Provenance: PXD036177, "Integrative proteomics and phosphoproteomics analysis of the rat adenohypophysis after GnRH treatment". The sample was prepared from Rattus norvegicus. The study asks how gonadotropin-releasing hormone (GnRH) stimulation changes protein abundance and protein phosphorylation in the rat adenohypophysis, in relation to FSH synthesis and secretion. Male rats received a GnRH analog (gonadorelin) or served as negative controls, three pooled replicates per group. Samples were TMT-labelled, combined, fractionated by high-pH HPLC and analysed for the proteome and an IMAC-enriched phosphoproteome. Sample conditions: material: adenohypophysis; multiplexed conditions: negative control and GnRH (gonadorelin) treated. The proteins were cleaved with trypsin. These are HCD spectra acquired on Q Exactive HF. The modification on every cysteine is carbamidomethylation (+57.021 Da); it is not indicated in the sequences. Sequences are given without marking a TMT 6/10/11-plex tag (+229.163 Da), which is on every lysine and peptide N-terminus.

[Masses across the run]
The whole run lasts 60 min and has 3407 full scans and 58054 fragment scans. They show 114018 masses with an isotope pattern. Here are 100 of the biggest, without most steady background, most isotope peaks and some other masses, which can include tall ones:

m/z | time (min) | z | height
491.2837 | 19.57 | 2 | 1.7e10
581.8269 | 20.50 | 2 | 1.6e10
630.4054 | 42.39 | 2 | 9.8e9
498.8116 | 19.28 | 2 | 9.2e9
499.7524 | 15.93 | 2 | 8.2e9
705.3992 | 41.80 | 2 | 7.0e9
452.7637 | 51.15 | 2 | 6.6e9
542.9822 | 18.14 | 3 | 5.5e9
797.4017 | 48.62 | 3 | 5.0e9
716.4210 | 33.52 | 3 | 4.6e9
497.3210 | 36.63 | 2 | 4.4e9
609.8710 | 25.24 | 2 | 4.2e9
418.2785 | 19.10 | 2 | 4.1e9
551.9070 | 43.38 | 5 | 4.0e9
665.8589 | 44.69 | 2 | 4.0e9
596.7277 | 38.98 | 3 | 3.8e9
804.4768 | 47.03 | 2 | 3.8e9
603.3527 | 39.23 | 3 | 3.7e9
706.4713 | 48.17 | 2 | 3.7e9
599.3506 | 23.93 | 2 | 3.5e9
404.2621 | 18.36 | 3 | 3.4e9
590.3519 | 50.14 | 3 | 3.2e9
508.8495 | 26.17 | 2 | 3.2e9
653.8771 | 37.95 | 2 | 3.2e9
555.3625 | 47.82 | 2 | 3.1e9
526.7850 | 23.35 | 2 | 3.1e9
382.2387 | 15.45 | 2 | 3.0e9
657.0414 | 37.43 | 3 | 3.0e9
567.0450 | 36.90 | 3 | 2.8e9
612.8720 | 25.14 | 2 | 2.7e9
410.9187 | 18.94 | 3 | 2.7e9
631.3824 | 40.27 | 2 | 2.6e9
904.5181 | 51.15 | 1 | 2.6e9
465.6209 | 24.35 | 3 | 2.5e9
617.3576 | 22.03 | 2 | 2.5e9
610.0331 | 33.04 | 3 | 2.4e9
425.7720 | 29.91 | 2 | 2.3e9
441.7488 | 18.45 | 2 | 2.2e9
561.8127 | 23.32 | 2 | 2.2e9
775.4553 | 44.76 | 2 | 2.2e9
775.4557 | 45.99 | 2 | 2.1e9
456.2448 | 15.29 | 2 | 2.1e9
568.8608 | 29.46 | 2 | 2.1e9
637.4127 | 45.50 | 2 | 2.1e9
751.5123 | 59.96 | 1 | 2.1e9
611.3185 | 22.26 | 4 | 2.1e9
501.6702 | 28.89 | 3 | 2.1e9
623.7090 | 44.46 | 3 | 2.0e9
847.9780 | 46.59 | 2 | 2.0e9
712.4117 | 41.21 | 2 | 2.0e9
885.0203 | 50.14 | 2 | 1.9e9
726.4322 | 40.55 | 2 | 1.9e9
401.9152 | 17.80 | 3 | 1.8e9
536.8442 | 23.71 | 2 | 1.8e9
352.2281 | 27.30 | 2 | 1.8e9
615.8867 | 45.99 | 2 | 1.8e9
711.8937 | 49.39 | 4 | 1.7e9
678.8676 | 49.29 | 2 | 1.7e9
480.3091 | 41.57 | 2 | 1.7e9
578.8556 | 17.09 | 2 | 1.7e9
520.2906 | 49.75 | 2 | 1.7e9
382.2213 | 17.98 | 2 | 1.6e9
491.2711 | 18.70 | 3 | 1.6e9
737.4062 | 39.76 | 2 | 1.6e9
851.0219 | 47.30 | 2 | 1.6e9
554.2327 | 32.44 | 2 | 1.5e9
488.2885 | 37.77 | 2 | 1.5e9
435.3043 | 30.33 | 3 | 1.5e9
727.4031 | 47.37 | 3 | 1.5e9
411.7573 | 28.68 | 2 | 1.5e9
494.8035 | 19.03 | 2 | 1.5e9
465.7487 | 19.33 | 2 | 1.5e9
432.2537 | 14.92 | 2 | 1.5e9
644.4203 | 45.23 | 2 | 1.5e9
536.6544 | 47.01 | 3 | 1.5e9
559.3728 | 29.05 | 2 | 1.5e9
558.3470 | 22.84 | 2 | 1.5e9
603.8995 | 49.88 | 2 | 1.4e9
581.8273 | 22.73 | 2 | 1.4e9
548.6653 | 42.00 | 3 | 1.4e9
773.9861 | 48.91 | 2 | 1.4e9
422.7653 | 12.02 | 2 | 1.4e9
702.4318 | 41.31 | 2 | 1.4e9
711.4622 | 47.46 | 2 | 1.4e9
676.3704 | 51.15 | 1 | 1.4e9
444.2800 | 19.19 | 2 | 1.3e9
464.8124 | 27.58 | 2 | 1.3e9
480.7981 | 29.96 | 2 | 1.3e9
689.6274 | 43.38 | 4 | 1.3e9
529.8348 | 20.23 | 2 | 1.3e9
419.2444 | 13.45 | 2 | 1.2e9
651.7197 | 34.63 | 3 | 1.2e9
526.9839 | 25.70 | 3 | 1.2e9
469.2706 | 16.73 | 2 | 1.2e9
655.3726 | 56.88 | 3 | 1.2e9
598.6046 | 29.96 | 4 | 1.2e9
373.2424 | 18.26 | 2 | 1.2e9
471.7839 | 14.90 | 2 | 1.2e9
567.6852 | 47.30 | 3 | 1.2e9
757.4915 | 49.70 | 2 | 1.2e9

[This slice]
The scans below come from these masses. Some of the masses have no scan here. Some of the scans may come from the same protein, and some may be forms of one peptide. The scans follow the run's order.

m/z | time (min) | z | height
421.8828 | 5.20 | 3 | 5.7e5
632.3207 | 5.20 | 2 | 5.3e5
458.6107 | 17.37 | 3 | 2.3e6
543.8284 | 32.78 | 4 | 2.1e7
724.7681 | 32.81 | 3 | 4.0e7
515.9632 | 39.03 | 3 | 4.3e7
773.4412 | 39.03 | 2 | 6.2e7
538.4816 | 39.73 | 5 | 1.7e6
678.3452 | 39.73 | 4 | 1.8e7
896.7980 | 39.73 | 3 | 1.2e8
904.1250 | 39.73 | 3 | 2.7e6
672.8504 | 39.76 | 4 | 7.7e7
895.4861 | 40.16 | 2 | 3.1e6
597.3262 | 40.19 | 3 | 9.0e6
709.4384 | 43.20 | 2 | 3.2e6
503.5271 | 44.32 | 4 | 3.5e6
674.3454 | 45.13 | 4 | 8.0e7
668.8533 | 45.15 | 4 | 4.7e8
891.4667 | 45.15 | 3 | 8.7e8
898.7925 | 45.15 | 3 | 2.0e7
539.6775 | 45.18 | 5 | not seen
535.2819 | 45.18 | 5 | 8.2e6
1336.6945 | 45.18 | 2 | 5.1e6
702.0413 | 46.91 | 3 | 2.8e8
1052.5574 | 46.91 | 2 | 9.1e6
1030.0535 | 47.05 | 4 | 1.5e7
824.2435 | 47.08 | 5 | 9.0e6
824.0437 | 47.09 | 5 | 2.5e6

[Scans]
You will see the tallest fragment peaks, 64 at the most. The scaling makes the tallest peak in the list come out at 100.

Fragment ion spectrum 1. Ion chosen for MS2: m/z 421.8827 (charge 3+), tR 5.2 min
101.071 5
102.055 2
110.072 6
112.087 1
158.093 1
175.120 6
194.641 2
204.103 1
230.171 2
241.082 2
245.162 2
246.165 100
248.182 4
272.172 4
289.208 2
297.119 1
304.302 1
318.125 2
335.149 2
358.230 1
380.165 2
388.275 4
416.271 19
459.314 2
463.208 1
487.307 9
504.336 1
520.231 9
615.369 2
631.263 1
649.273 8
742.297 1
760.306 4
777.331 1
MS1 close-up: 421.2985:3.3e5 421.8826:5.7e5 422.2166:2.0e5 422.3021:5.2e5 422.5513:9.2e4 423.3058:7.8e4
Assignments:
ion	m/z
imm(Q)	101.071
imm(E)	102.055
imm(R-NH3)	112.087
y1-NH3	158.093
y1	175.120
tag ion	230.171
a1	289.208
y2-NH3	318.125
y2	335.149
y6-H2O++	380.165
a2	388.275
b2	416.271
a3	459.314
y3	463.208
b3	487.307
y4	520.231
b4	615.369
y5-H2O	631.263
y5	649.273
y6-NH3	760.306
y6	777.331
Ranking:
#1 SVAQEGQCR (prob. 0.99)

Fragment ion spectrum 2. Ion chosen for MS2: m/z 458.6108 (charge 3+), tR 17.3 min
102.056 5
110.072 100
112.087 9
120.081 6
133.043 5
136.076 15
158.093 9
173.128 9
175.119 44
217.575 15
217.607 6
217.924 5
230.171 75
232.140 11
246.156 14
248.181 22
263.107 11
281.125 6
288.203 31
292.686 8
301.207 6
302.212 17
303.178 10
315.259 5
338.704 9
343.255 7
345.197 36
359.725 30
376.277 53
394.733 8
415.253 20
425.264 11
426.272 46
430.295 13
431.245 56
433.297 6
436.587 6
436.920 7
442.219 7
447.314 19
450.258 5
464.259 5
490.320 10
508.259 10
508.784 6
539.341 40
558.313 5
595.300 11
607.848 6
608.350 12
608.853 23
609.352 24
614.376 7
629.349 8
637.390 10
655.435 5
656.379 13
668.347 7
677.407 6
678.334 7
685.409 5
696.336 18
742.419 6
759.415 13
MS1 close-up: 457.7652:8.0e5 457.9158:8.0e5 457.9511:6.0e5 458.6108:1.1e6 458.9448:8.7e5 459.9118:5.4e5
Assignments:
ion	m/z
imm(E)	102.056
imm(R-NH3)	112.087
tag ion	230.171
y3++	302.212
a1	315.259
b1	343.255
y4++	359.725
y1	376.277
y2	447.314
b6++	464.259
b4	656.379
Ranking:
#1 LSPEDRAK (prob. 0.90)

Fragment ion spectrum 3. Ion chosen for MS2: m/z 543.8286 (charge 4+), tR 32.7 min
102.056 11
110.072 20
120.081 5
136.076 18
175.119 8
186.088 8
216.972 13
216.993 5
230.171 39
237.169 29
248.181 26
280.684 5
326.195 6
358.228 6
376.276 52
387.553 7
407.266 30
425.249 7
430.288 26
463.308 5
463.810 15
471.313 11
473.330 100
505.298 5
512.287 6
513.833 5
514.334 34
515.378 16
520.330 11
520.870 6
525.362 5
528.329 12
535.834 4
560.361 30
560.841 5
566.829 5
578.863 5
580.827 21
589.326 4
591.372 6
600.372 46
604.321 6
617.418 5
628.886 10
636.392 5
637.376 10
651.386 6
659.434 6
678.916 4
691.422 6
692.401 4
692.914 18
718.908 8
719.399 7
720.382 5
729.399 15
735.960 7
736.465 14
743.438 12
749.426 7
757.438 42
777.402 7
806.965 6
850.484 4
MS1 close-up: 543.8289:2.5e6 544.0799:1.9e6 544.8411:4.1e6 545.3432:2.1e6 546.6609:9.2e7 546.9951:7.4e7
Assignments:
ion	m/z
imm(E)	102.056
GQ internal	186.088
tag ion	230.171
y2++	237.169
y3++	280.684
b1	358.228
y1	376.276
b2	471.313
y2	473.330
y3	560.361
b6-H2O++	591.372
b6++	600.372
b7++	628.886
y4	659.434
b8++	692.914
b4	729.399
b9++	757.438
b10++	806.965
b11++	850.484
Ranking:
#1 QIEELKGQEVSPK (prob. 0.99)

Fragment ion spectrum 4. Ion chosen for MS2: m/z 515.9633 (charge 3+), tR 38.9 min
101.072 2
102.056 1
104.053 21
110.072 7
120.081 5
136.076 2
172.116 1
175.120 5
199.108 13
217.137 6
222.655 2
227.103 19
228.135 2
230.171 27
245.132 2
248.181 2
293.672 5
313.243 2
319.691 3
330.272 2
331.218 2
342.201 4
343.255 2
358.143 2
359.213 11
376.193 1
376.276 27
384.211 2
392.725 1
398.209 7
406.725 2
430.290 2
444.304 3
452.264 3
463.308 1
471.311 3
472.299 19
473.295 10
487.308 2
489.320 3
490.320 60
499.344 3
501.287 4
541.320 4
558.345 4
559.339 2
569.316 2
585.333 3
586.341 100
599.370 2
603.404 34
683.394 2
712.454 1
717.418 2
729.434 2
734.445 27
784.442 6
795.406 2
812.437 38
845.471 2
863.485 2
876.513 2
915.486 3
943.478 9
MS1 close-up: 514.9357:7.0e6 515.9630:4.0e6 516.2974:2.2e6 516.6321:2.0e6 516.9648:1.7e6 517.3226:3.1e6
Assignments:
ion	m/z
imm(E)	102.056
imm(M)	104.053
PE-CO internal	199.108
ML-CO internal	217.137
PE internal	227.103
IN internal	228.135
tag ion	230.171
ML internal	245.132
a1	331.218
PEM internal	358.143
b1	359.213
y1	376.276
a2	444.304
b2	472.299
y2-NH3	473.295
y2	490.320
a3	558.345
b3-NH3	569.316
y8-H2O++	585.333
b3	586.341
y3	603.404
b4	683.394
y4-NH3	717.418
y4	734.445
a5	784.442
b5-NH3	795.406
b5	812.437
y5-H2O	845.471
y5	863.485
a6	915.486
b6	943.478
Ranking:
#1 EINPEMLNK (prob. 0.99)

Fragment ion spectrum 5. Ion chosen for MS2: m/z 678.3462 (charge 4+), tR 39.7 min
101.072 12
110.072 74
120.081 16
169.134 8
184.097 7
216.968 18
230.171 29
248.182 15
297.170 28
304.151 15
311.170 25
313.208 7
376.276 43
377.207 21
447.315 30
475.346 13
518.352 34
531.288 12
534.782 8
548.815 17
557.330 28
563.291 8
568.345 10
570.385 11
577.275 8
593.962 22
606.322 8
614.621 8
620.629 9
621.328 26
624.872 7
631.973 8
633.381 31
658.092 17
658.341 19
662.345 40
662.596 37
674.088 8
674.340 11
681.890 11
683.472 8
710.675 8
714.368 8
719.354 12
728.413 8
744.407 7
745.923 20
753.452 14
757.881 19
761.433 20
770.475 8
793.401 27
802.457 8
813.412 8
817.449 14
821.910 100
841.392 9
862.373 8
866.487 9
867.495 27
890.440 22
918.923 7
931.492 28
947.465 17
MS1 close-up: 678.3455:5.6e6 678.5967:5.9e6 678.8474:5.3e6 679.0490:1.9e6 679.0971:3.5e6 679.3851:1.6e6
Assignments:
ion	m/z
imm(Q)	101.072
imm(H)	110.072
imm(F)	120.081
tag ion	230.171
PVN internal	311.170
y1	376.276
b1	377.207
y2	447.315
y3	518.352
b7++	534.782
b3-CH4SO	557.330
b8++	563.291
y15+++	593.962
y9++	606.322
b3	621.328
y16+++	631.973
y4	633.381
precursor-CH4SO++++	662.345
precursor-CH4SO++++ isotope	662.596
precursor-NH3++++	674.088
precursor-NH3++++ isotope	674.340
y11++	714.368
y5-NH3	744.407
b5-CH4SO	753.452
y12++	757.881
y5	761.433
y13++	793.401
b5	817.449
y14++	821.910
b6-CH4SO	867.495
y15++	890.440
b15++	918.923
b6	931.492
y16++	947.465
Ranking:
#1 M(+15.99)PFPVNHGASSEDSLLQDAAK with a sodium ion in place of a proton (+21.982 Da); the site is not settled (prob. 0.90)

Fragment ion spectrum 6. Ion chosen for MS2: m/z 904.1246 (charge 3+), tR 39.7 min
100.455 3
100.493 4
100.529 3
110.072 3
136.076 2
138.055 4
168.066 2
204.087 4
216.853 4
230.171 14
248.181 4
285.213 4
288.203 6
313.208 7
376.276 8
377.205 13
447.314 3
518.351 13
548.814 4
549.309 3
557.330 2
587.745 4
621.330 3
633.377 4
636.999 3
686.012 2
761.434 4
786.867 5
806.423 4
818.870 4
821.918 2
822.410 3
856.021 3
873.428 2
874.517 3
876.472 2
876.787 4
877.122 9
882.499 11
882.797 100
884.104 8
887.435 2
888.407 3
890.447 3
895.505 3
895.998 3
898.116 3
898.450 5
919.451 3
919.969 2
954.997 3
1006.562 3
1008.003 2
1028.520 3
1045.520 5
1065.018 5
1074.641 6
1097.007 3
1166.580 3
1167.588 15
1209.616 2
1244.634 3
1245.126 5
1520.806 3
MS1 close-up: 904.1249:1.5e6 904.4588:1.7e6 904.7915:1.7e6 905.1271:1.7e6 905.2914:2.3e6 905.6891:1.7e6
Same neutral mass as scan 5, at another charge and at about the same time. Shared peaks include scan 5's b3, y1, y2, y3, y4, y5, y14++ and y15++.
Assignments:
ion	m/z
imm(H)	110.072
tag ion	230.171
y1	376.276
b1	377.205
y2	447.314
y3	518.351
b3-CH4SO	557.330
b3	621.330
y4	633.377
y5	761.434
b13++	818.870
y14++	821.918
y6	874.517
precursor-CH4SO+++	882.797
y15++	890.447
precursor-H2O+++	898.116
precursor-NH3+++	898.450
y18++	1045.520
y8	1074.641
b18++	1097.007
y20++	1167.588
Ranking:
#1 M(+15.99)PFPVNHGASSEDSLLQDAAK plus a sodium ion in place of a proton (+21.982 Da), site not determined (prob. 0.90)

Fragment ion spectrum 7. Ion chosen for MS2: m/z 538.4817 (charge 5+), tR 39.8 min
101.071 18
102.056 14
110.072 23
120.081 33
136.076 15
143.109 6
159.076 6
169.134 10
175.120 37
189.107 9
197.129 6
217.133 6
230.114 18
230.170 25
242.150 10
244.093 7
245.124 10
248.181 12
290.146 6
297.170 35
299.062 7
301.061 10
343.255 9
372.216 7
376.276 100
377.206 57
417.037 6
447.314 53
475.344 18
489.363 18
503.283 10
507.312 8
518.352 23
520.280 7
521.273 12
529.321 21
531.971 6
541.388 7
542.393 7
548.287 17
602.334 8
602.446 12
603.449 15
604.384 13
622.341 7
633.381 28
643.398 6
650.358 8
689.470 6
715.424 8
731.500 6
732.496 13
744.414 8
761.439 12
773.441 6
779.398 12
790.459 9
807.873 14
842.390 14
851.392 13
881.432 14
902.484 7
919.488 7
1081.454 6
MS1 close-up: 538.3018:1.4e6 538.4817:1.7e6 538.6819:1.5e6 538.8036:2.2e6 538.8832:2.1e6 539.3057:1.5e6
Compared with scan 6, the neutral mass is about 21.98 Da lighter. The peaks in common include that scan's b1, y1, y2, y3, y4 and y5. Moved by the same mass, divided by the ion's charge: scan 6's b13++ to 807.873.
Assignments:
ion	m/z
imm(Q)	101.071
imm(E)	102.056
imm(H)	110.072
imm(F)	120.081
tag ion	230.170
y5-H2O++	372.216
y1	376.276
b1	377.206
y2	447.314
y3	518.352
y4	633.381
y5-NH3	744.414
y5	761.439
b13++	807.873
b14-H2O++	842.390
b14++	851.392
Ranking:
#1 M(+15.99)PFPVNHGASSEDSLLQDAAK (prob. 0.90)

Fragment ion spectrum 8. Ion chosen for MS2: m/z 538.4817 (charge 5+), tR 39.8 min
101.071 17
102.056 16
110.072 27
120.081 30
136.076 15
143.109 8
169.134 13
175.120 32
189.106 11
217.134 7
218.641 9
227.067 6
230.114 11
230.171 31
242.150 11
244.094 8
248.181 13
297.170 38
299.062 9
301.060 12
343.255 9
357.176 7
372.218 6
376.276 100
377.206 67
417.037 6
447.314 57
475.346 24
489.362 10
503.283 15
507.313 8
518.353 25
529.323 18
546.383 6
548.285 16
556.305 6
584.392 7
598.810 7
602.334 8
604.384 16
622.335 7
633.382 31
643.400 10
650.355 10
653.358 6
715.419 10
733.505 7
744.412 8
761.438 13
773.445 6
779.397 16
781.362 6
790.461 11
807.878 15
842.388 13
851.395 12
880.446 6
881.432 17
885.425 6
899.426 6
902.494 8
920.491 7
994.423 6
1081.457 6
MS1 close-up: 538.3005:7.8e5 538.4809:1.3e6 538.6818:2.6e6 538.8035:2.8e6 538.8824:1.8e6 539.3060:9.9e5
Same precursor as scan 7 and at about the same time. Shared peaks include that scan's b1, b13++, b14++, y1, y2, y3, y4 and y5.
Assignments:
ion	m/z
imm(Q)	101.071
imm(E)	102.056
imm(H)	110.072
imm(F)	120.081
tag ion	230.171
LQ internal	242.150
QD internal	244.094
LQD internal	357.176
y5-H2O++	372.218
y1	376.276
b1	377.206
y2	447.314
y3	518.353
b9++	598.810
y4	633.382
y5-NH3	744.412
y5	761.438
b13++	807.878
b14-H2O++	842.388
b14++	851.395
b15-NH3++	899.426
Ranking:
#1 M(+15.99)PFPVNHGASSEDSLLQDAAK (prob. 0.90)

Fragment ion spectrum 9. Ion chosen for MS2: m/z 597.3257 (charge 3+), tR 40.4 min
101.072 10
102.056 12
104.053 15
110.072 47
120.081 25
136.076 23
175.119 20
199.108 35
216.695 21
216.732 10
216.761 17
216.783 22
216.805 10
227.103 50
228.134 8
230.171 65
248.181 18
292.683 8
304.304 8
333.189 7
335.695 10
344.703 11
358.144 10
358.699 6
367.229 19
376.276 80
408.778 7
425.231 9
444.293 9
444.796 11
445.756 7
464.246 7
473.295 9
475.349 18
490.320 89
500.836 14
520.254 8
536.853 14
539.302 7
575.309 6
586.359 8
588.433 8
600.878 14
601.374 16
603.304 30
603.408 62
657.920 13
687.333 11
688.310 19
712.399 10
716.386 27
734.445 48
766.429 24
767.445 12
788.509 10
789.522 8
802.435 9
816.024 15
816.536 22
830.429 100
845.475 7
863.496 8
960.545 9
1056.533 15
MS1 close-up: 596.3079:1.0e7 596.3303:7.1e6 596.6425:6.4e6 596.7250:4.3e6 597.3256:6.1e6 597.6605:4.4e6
Relative to scan 4, the neutral mass is about 244.09 Da heavier. The peaks in common include that scan's y1, y2, y3, y4 and y5. Shifted by that mass: that scan's b1 to 603.304 (b3 here), b2 to 716.386 (b4 here), b3 to 830.429 (b5 here), b5 to 1056.533 (b7 here).
Assignments:
ion	m/z
imm(E)	102.056
imm(M)	104.053
tag ion	230.171
PEM internal	358.144
y1	376.276
y2-NH3	473.295
y2	490.320
b3-CH4SO	539.302
a3	575.309
b3	603.304
y3	603.408
b4	716.386
y4	734.445
b5-CH4SO	766.429
a5	802.435
b5	830.429
y5-H2O	845.475
y5	863.496
y6	960.545
b7	1056.533
Ranking:
#1 PM(+15.99)EINPEMLNK (prob. 0.85)
#2 P(+15.99)MEINPEMLNK (prob. 0.10)

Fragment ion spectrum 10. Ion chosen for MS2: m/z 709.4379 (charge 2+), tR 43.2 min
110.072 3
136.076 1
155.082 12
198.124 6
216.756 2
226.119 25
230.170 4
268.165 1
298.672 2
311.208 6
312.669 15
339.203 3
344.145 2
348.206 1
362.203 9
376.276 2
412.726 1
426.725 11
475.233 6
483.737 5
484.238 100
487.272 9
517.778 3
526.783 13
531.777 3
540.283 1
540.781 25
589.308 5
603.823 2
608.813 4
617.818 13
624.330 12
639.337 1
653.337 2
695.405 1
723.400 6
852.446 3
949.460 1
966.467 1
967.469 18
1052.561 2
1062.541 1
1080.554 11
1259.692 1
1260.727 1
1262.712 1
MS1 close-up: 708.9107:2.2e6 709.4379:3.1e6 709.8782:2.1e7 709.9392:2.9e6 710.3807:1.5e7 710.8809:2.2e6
Assignments:
ion	m/z
tag ion	230.170
y1	376.276
Ranking:
#1 TLQEVLEK (prob. 0.60)
#2 other (prob. 0.40)

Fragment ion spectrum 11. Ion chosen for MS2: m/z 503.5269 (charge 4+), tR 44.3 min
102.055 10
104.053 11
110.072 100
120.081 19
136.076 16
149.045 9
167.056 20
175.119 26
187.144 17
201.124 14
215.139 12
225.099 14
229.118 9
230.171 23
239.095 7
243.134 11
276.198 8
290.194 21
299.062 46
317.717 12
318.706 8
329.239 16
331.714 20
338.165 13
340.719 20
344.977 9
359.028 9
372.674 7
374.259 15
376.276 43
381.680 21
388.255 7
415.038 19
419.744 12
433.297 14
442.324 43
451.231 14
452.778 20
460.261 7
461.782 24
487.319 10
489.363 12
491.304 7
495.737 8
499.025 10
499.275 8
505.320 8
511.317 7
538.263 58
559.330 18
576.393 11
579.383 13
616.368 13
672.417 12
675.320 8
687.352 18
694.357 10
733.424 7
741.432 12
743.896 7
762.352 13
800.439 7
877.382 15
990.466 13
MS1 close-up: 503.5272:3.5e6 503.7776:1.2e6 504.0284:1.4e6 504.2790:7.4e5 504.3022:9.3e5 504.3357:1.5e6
Assignments:
ion	m/z
imm(E)	102.055
imm(H)	110.072
imm(F)	120.081
y1	175.119
TL-CO internal	187.144
EV-CO internal	201.124
TL internal	215.139
SH internal	225.099
EV internal	229.118
tag ion	230.171
LE internal	243.134
b3++	290.194
b1	329.239
b4-H2O++	331.714
y5++	338.165
b4++	340.719
y6-H2O++	372.674
y6++	381.680
b5-H2O++	388.255
b2	442.324
y3	451.231
b6-H2O++	452.778
b6++	461.782
y8++	495.737
precursor-H2O++++	499.025
precursor-NH3++++	499.275
b7++	511.317
y4	538.263
b3	579.383
b9-H2O++	616.368
y5	675.320
y6	762.352
y7	877.382
y8	990.466
Ranking:
#1 VLHTLEVLDSHSFER (prob. 0.99)

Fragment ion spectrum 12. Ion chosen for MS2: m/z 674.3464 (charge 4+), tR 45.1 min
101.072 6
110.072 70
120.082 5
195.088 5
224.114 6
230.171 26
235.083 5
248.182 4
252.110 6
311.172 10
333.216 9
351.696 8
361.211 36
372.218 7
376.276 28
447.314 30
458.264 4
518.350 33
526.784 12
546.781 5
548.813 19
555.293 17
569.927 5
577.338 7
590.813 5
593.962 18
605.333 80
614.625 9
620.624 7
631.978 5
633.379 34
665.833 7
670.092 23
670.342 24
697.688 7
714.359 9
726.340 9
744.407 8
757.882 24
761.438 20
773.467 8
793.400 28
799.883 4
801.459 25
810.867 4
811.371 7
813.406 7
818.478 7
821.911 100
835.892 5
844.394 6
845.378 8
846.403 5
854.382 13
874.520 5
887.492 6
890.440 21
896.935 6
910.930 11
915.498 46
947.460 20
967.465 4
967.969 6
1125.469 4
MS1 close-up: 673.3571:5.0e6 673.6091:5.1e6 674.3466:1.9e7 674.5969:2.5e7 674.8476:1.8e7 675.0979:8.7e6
Relative to scan 6, the neutral mass is about 16.00 Da lighter. Shared peaks include scan 6's y1, y2, y3, y4, y5, y6, y14++ and y15++. Moved by the same mass, divided by the ion's charge: scan 6's b1 to 361.211, b3 to 605.333, b13++ to 810.867.
Assignments:
ion	m/z
imm(Q)	101.072
imm(H)	110.072
imm(F)	120.082
HG internal	195.088
NH-CO internal	224.114
tag ion	230.171
NH internal	252.110
PVN internal	311.172
a1	333.216
b1	361.211
y5-H2O++	372.218
y1	376.276
y2	447.314
b2	458.264
y3	518.350
b7++	526.784
b8-NH3++	546.781
b8++	555.293
a3	577.338
b9++	590.813
y15+++	593.962
b3	605.333
y16+++	631.978
y4	633.379
precursor-NH3++++	670.092
precursor-NH3++++ isotope	670.342
y11++	714.359
y5-NH3	744.407
y12++	757.882
y5	761.438
y13++	793.400
b5	801.459
b13++	810.867
b13++ isotope	811.371
y14++	821.911
b14-H2O++	845.378
b14++	854.382
y6	874.520
y15++	890.440
b15++	910.930
b6	915.498
y16++	947.460
b16++	967.465
b16++ isotope	967.969
Ranking:
#1 MPFPVNHGASSEDSLLQDAAK, carrying a sodium ion in place of a proton (+21.982 Da) at an undetermined site (prob. 0.90)

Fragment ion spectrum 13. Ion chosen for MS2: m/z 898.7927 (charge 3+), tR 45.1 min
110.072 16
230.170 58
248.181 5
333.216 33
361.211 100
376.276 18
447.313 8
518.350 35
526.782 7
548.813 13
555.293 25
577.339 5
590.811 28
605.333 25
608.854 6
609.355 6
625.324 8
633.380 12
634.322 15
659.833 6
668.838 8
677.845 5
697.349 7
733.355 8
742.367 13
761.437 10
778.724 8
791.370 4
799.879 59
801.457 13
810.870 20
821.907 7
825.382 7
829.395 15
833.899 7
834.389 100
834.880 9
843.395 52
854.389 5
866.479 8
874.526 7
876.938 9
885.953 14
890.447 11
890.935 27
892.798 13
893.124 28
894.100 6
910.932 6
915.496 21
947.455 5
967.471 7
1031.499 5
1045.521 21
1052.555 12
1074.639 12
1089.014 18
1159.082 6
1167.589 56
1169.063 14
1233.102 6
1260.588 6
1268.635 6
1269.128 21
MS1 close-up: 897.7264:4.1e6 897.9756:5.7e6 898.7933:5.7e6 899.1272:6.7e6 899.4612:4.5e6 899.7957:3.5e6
Same neutral mass as scan 12, in a different charge state and at about the same time. A modification may sit on another residue here, which would move the fragments between the two sites. Shared peaks include scan 12's y2, y3, y4, y5, y6, y14++, y15++ and y16++.
Assignments:
ion	m/z
imm(H)	110.072
tag ion	230.170
a1	333.216
b1	361.211
y1	376.276
y2	447.313
y3	518.350
b7++	526.782
b8++	555.293
a3	577.339
b9++	590.811
b3	605.333
b10-H2O++	625.324
y4	633.380
b10++	634.322
b11-H2O++	668.838
b11++	677.845
y18+++	697.349
b12-H2O++	733.355
b12++	742.367
y5	761.437
y20+++	778.724
b5	801.457
b13++	810.870
y14++	821.907
b14++	854.389
y6	874.526
y15++	890.447
precursor-H2O+++	892.798
precursor-NH3+++	893.124
b15++	910.932
b6	915.496
y16++	947.455
b16++	967.471
b17++	1031.499
y18++	1045.521
b7	1052.555
y8	1074.639
b18++	1089.014
y20-NH3++	1159.082
y20++	1167.589
Ranking:
#1 MPFPVNHGASSEDSLLQDAAK with a sodium ion in place of a proton (+21.982 Da); the site is not settled (prob. 0.90)

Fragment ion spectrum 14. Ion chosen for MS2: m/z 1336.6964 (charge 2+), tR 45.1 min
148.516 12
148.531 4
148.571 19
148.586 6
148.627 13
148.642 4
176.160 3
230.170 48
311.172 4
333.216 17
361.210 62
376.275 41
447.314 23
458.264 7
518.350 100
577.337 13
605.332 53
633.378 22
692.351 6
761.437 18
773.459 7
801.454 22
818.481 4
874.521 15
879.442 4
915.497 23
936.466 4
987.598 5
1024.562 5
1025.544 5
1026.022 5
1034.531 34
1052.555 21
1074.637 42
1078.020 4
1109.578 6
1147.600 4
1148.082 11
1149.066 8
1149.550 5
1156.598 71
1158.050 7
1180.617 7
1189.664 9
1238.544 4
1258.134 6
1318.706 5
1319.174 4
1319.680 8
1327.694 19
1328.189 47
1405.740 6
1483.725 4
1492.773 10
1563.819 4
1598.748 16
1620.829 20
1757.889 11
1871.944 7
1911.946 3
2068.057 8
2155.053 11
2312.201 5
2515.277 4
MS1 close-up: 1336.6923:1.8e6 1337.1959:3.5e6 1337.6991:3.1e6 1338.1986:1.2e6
Against scan 7, the neutral mass is about 15.99 Da lighter. The peaks in common include scan 7's y1, y2, y3, y4 and y5. Moved by the same mass: that scan's b1 to 361.210.
Assignments:
ion	m/z
tag ion	230.170
PVN internal	311.172
a1	333.216
b1	361.210
y1	376.275
y2	447.314
b2	458.264
y3	518.350
a3	577.337
b3	605.332
y4	633.378
PFPVNH internal	692.351
y5	761.437
a5	773.459
b5	801.454
y6	874.521
y15++	879.442
b6	915.497
y16++	936.466
y7	987.598
a7	1024.562
y18-NH3++	1026.022
y18++	1034.531
b7	1052.555
y8	1074.637
b18++	1078.020
b8	1109.578
y20-NH3++	1148.082
b20++	1149.066
y20++	1156.598
b9	1180.617
y9	1189.664
y10	1318.706
precursor-H2O++	1327.694
precursor-NH3++	1328.189
y11	1405.740
b12	1483.725
y12	1492.773
y13	1563.819
b13	1598.748
y14	1620.829
y15	1757.889
y16	1871.944
b16	1911.946
y18	2068.057
b18	2155.053
Ranking:
#1 MPFPVNHGASSEDSLLQDAAK (prob. 0.99)

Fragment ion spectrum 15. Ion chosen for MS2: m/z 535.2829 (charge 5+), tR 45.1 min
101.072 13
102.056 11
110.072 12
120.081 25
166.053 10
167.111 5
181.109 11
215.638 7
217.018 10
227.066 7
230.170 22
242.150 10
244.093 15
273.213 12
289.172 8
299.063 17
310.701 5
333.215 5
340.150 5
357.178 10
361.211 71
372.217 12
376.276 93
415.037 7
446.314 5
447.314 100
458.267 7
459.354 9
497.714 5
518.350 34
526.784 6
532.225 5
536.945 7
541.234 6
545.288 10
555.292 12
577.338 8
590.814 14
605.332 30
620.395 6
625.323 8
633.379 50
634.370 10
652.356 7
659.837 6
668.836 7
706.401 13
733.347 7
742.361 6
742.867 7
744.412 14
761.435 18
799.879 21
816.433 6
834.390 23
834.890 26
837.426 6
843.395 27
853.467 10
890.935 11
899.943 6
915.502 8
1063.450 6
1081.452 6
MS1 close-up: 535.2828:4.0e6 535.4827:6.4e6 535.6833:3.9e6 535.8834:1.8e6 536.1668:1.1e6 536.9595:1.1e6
Same neutral mass as scan 14, at another charge and at about the same time. The peaks in common include scan 14's b2, b3, b6, y1, y2, y3, y4 and y5.
Assignments:
ion	m/z
imm(Q)	101.072
imm(E)	102.056
imm(H)	110.072
imm(F)	120.081
tag ion	230.170
LQ internal	242.150
QD internal	244.093
a1	333.215
LQD internal	357.178
b1	361.211
y5-H2O++	372.217
y1	376.276
y2	447.314
b2	458.267
y3	518.350
b7++	526.784
b8++	555.292
a3	577.338
b9++	590.814
b3	605.332
b10-H2O++	625.323
y4	633.379
b11-H2O++	668.836
b12++	742.361
b12++ isotope	742.867
y5-NH3	744.412
y5	761.435
b13++	799.879
b14-H2O++	834.390
b14-NH3++	834.890
b14++	843.395
b15-H2O++	890.935
b15++	899.943
b6	915.502
Ranking:
#1 MPFPVNHGASSEDSLLQDAAK (prob. 0.99)

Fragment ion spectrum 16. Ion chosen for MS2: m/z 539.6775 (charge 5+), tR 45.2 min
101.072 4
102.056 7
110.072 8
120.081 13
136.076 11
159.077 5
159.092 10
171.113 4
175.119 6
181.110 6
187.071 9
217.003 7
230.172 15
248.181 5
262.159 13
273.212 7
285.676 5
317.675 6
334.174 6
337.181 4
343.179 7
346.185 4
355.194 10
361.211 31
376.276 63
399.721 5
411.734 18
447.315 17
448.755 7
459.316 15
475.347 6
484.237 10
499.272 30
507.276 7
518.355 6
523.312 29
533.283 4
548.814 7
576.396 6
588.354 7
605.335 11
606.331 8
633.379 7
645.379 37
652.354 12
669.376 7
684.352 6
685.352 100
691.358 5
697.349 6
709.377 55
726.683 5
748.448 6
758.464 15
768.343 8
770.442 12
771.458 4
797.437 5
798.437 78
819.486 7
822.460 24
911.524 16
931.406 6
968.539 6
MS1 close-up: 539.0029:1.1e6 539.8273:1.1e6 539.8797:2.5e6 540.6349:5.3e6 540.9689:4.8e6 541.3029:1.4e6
Assignments:
ion	m/z
imm(Q)	101.072
imm(E)	102.056
imm(H)	110.072
imm(F)	120.081
tag ion	230.172
b1	361.211
y1	376.276
y2	447.315
y6++	448.755
y3	518.355
y8++	548.814
b3	605.335
y9++	606.331
y18+++	697.349
Ranking:
#1 MPFPVNHGASSEDSLLQDAAK with a sodium ion in place of a proton (+21.982 Da) (unlocalised) (prob. 0.40)
#2 other (prob. 0.60)

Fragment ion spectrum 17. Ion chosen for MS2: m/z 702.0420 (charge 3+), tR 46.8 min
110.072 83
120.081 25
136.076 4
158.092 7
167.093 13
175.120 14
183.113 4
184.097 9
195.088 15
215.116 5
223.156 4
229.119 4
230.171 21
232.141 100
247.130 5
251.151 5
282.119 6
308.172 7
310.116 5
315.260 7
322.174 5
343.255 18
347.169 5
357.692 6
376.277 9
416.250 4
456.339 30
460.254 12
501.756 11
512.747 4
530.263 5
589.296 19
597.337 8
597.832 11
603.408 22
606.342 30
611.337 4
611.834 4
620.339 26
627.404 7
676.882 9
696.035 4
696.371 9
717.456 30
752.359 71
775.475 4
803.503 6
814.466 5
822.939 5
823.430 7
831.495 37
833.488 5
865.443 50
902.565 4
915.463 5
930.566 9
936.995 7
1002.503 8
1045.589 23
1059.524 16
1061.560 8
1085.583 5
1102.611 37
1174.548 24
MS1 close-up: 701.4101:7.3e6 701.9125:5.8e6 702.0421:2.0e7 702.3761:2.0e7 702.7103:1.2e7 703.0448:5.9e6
Assignments:
ion	m/z
imm(H)	110.072
imm(F)	120.081
imm(Y)	136.076
y1-NH3	158.092
GH-CO internal	167.093
y1	175.120
GH internal	195.088
y2-NH3	215.116
HL-CO internal	223.156
LD internal	229.119
tag ion	230.171
y2	232.141
HL internal	251.151
GHL internal	308.172
DGH internal	310.116
a1	315.260
b1	343.255
y3	347.169
b2	456.339
y4	460.254
y8++	501.756
y9++	530.263
y5	589.296
b3	603.408
b9-H2O++	611.337
b9-H2O++ isotope	611.834
b9++	620.339
b10++	676.882
precursor-H2O+++	696.035
precursor-NH3+++	696.371
b4	717.456
y6	752.359
a5	803.503
b5-NH3	814.466
b12++	822.939
b5	831.495
y7	865.443
a6	902.565
b6	930.566
b14++	936.995
y8	1002.503
b7	1045.589
y9	1059.524
b8-NH3	1085.583
b8	1102.611
y10	1174.548
Ranking:
#1 ILFNNVDGHLYELDGR (prob. 0.99)

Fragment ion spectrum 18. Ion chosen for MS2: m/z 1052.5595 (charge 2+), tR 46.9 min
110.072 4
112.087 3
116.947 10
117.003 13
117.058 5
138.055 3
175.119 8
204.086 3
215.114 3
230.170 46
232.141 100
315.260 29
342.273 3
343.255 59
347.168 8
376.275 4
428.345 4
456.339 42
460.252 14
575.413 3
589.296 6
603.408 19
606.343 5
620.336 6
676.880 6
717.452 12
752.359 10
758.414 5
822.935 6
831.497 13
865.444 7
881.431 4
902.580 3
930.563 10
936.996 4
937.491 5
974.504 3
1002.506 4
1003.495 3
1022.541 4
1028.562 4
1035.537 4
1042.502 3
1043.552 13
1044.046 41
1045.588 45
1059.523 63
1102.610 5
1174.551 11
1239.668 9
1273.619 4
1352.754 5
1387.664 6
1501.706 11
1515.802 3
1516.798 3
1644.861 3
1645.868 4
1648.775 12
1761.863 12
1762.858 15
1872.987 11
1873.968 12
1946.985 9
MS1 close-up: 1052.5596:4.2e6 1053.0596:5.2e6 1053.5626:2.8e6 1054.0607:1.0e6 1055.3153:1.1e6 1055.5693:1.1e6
The same neutral mass as scan 17, in a different charge state and at about the same time. The peaks in common include scan 17's y3, y4, y5, y6, y7, y8, y9 and y10.
Assignments:
ion	m/z
imm(H)	110.072
imm(R-NH3)	112.087
y1	175.119
y2-NH3	215.114
tag ion	230.170
y2	232.141
a1	315.260
b1	343.255
y3	347.168
a2	428.345
b2	456.339
y4	460.252
a3	575.413
y5	589.296
b3	603.408
b9++	620.336
b10++	676.880
b4	717.452
y6	752.359
b11++	758.414
b12++	822.935
b5	831.497
y7	865.444
y15++	881.431
b6	930.563
b14++	936.996
b14++ isotope	937.491
y8	1002.506
b7-NH3	1028.562
y9-NH3	1042.502
precursor-H2O++	1043.552
precursor-NH3++	1044.046
b7	1045.588
y9	1059.523
b8	1102.610
y10	1174.551
b9	1239.668
y11	1273.619
b10	1352.754
y12	1387.664
y13	1501.706
b12	1644.861
b12 isotope	1645.868
y14	1648.775
y15	1761.863
y15 isotope	1762.858
b14	1872.987
Ranking:
#1 ILFNNVDGHLYELDGR (prob. 0.99)

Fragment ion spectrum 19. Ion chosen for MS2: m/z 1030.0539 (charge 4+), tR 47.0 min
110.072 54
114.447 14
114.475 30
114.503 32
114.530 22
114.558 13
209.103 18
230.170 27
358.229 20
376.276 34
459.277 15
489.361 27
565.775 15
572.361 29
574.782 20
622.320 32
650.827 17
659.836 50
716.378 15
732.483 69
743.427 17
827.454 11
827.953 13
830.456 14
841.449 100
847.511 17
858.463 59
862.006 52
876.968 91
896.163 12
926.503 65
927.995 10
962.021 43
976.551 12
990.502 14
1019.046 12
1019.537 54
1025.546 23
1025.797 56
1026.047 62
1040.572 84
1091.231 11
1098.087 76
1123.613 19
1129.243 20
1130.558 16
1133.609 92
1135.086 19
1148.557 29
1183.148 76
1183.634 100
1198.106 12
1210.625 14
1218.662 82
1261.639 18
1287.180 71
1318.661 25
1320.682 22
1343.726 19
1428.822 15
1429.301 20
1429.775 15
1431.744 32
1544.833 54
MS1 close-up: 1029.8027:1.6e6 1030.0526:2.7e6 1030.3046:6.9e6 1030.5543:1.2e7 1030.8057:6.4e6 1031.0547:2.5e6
Assignments:
ion	m/z
imm(H)	110.072
HA internal	209.103
tag ion	230.170
b1	358.229
y1	376.276
b2	459.277
y2	489.361
b3	572.361
y5	732.483
b5	743.427
b6	830.456
b14++	841.449
y6	847.511
y19+++	858.463
y11++	862.006
b15++	876.968
y20+++	896.163
b16++	926.503
b17++	962.021
y7	976.551
b18++	1019.537
precursor-H2O++++	1025.546
precursor-NH3++++	1025.797
precursor-NH3++++ isotope	1026.047
y14++	1040.572
y15++	1098.087
y8	1123.613
b27+++	1129.243
b9-H2O	1130.558
y16++	1133.609
b9	1148.557
y17++	1183.148
b21++	1198.106
y18++	1218.662
b10	1261.639
y19++	1287.180
b11	1318.661
y20++	1343.726
b12	1431.744
b13	1544.833
Ranking:
#1 QTIGNSCGTIGLIHAVAN(+0.98)NQDKLEFEDGSVLK (prob. 0.90)
#2 QTIGNSCGTIGLIHAVANN(+0.98)QDKLEFEDGSVLK (prob. 0.05)

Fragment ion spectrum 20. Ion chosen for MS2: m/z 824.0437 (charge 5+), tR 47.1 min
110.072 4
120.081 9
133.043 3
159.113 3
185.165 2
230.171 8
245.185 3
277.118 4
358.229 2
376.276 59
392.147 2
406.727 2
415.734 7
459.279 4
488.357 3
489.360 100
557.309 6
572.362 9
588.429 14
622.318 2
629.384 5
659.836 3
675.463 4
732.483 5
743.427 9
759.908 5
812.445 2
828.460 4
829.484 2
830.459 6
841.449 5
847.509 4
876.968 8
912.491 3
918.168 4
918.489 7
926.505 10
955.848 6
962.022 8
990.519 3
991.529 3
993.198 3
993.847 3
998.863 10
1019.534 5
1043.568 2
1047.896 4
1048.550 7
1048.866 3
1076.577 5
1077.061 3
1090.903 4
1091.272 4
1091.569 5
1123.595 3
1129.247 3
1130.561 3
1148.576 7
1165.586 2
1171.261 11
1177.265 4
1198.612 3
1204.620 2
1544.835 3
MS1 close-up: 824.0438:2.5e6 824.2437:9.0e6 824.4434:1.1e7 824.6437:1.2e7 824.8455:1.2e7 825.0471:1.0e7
Compared with scan 19, this peptide measures about 1.00 Da lighter. Recurring here: scan 19's b14++, b15++, b16++, b17++, y1, y2, y5 and y6.
Assignments:
ion	m/z
imm(H)	110.072
imm(F)	120.081
imm(C(cam))	133.043
tag ion	230.171
y2++	245.185
EF internal	277.118
b1	358.229
y1	376.276
FED internal	392.147
b2	459.279
y2	489.360
b3	572.362
y3	588.429
b4	629.384
y4	675.463
y5	732.483
b5	743.427
y18+++	812.445
b6	830.459
b14++	841.449
y6	847.509
b15++	876.968
b16++	926.505
b17++	962.022
b13	1544.835
Ranking:
#1 QTIGNSCGTIGLIHAVANNQDKLEFEDGSVLK (prob. 0.90)

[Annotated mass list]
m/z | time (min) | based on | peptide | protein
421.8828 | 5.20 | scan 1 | SVAQEGQCR | Uchl1
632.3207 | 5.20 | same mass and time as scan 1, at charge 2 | SVAQEGQCR | Uchl1
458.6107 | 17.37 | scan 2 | LSPEDRAK | Uchl1
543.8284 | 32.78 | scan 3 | QIEELKGQEVSPK | Uchl1
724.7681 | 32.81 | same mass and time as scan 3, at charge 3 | QIEELKGQEVSPK | Uchl1
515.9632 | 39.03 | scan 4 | EINPEMLNK | Uchl1
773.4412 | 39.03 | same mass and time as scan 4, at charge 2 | EINPEMLNK | Uchl1
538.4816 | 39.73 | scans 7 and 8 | M(+15.99)PFPVNHGASSEDSLLQDAAK | Uchl1
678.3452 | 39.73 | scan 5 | M(+15.99)PFPVNHGASSEDSLLQDAAK + a sodium ion in place of a proton (+21.982 Da) (site open) | Uchl1
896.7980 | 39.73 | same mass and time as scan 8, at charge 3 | M(+15.99)PFPVNHGASSEDSLLQDAAK | Uchl1
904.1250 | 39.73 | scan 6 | M(+15.99)PFPVNHGASSEDSLLQDAAK and a sodium ion in place of a proton (+21.982 Da), position not fixed by the fragments | Uchl1
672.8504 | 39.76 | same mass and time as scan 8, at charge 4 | M(+15.99)PFPVNHGASSEDSLLQDAAK | Uchl1
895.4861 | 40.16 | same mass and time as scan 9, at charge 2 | PM(+15.99)EINPEMLNK (site uncertain) | Uchl1
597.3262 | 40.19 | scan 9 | PM(+15.99)EINPEMLNK (site uncertain) | Uchl1
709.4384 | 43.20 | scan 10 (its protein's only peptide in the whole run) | TLQEVLEK (uncertain) | Mturn, if the peptide is right (rests on one peptide)
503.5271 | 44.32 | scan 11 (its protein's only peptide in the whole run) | VLHTLEVLDSHSFER | Med12 (rests on one peptide)
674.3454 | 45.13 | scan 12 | MPFPVNHGASSEDSLLQDAAK and a sodium ion in place of a proton (+21.982 Da), position not fixed by the fragments | Uchl1
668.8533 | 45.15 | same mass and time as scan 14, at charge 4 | MPFPVNHGASSEDSLLQDAAK | Uchl1
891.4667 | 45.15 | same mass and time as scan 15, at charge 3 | MPFPVNHGASSEDSLLQDAAK | Uchl1
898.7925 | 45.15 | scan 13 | MPFPVNHGASSEDSLLQDAAK and a sodium ion in place of a proton (+21.982 Da), position not fixed by the fragments | Uchl1
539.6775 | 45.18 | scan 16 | MPFPVNHGASSEDSLLQDAAK, carrying a sodium ion in place of a proton (+21.982 Da) at an undetermined site (only a guess) | Uchl1, if the peptide is right
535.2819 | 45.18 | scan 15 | MPFPVNHGASSEDSLLQDAAK | Uchl1
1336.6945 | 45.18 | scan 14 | MPFPVNHGASSEDSLLQDAAK | Uchl1
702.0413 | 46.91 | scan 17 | ILFNNVDGHLYELDGR | Uchl1
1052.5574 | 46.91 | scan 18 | ILFNNVDGHLYELDGR | Uchl1
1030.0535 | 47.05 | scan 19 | QTIGNSCGTIGLIHAVAN(+0.98)NQDKLEFEDGSVLK (site uncertain) | Uchl1
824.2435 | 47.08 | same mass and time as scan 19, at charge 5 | QTIGNSCGTIGLIHAVAN(+0.98)NQDKLEFEDGSVLK (site uncertain) | Uchl1
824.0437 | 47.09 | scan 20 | QTIGNSCGTIGLIHAVANNQDKLEFEDGSVLK | Uchl1

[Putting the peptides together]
- Scans 1, 2, 3, 4, 5, 6, 7, 8, 9, 12, 13, 14, 15, 17, 18, 19 and 20: 8 peptides of Ubiquitin carboxyl-terminal hydrolase isozyme L1 (Uchl1, Q00981). These scans cover residues 5-15, 66-78, 84-115, 124-131, 145-153 and 163-199 of its 223 residues. Scan 16 may belong here too.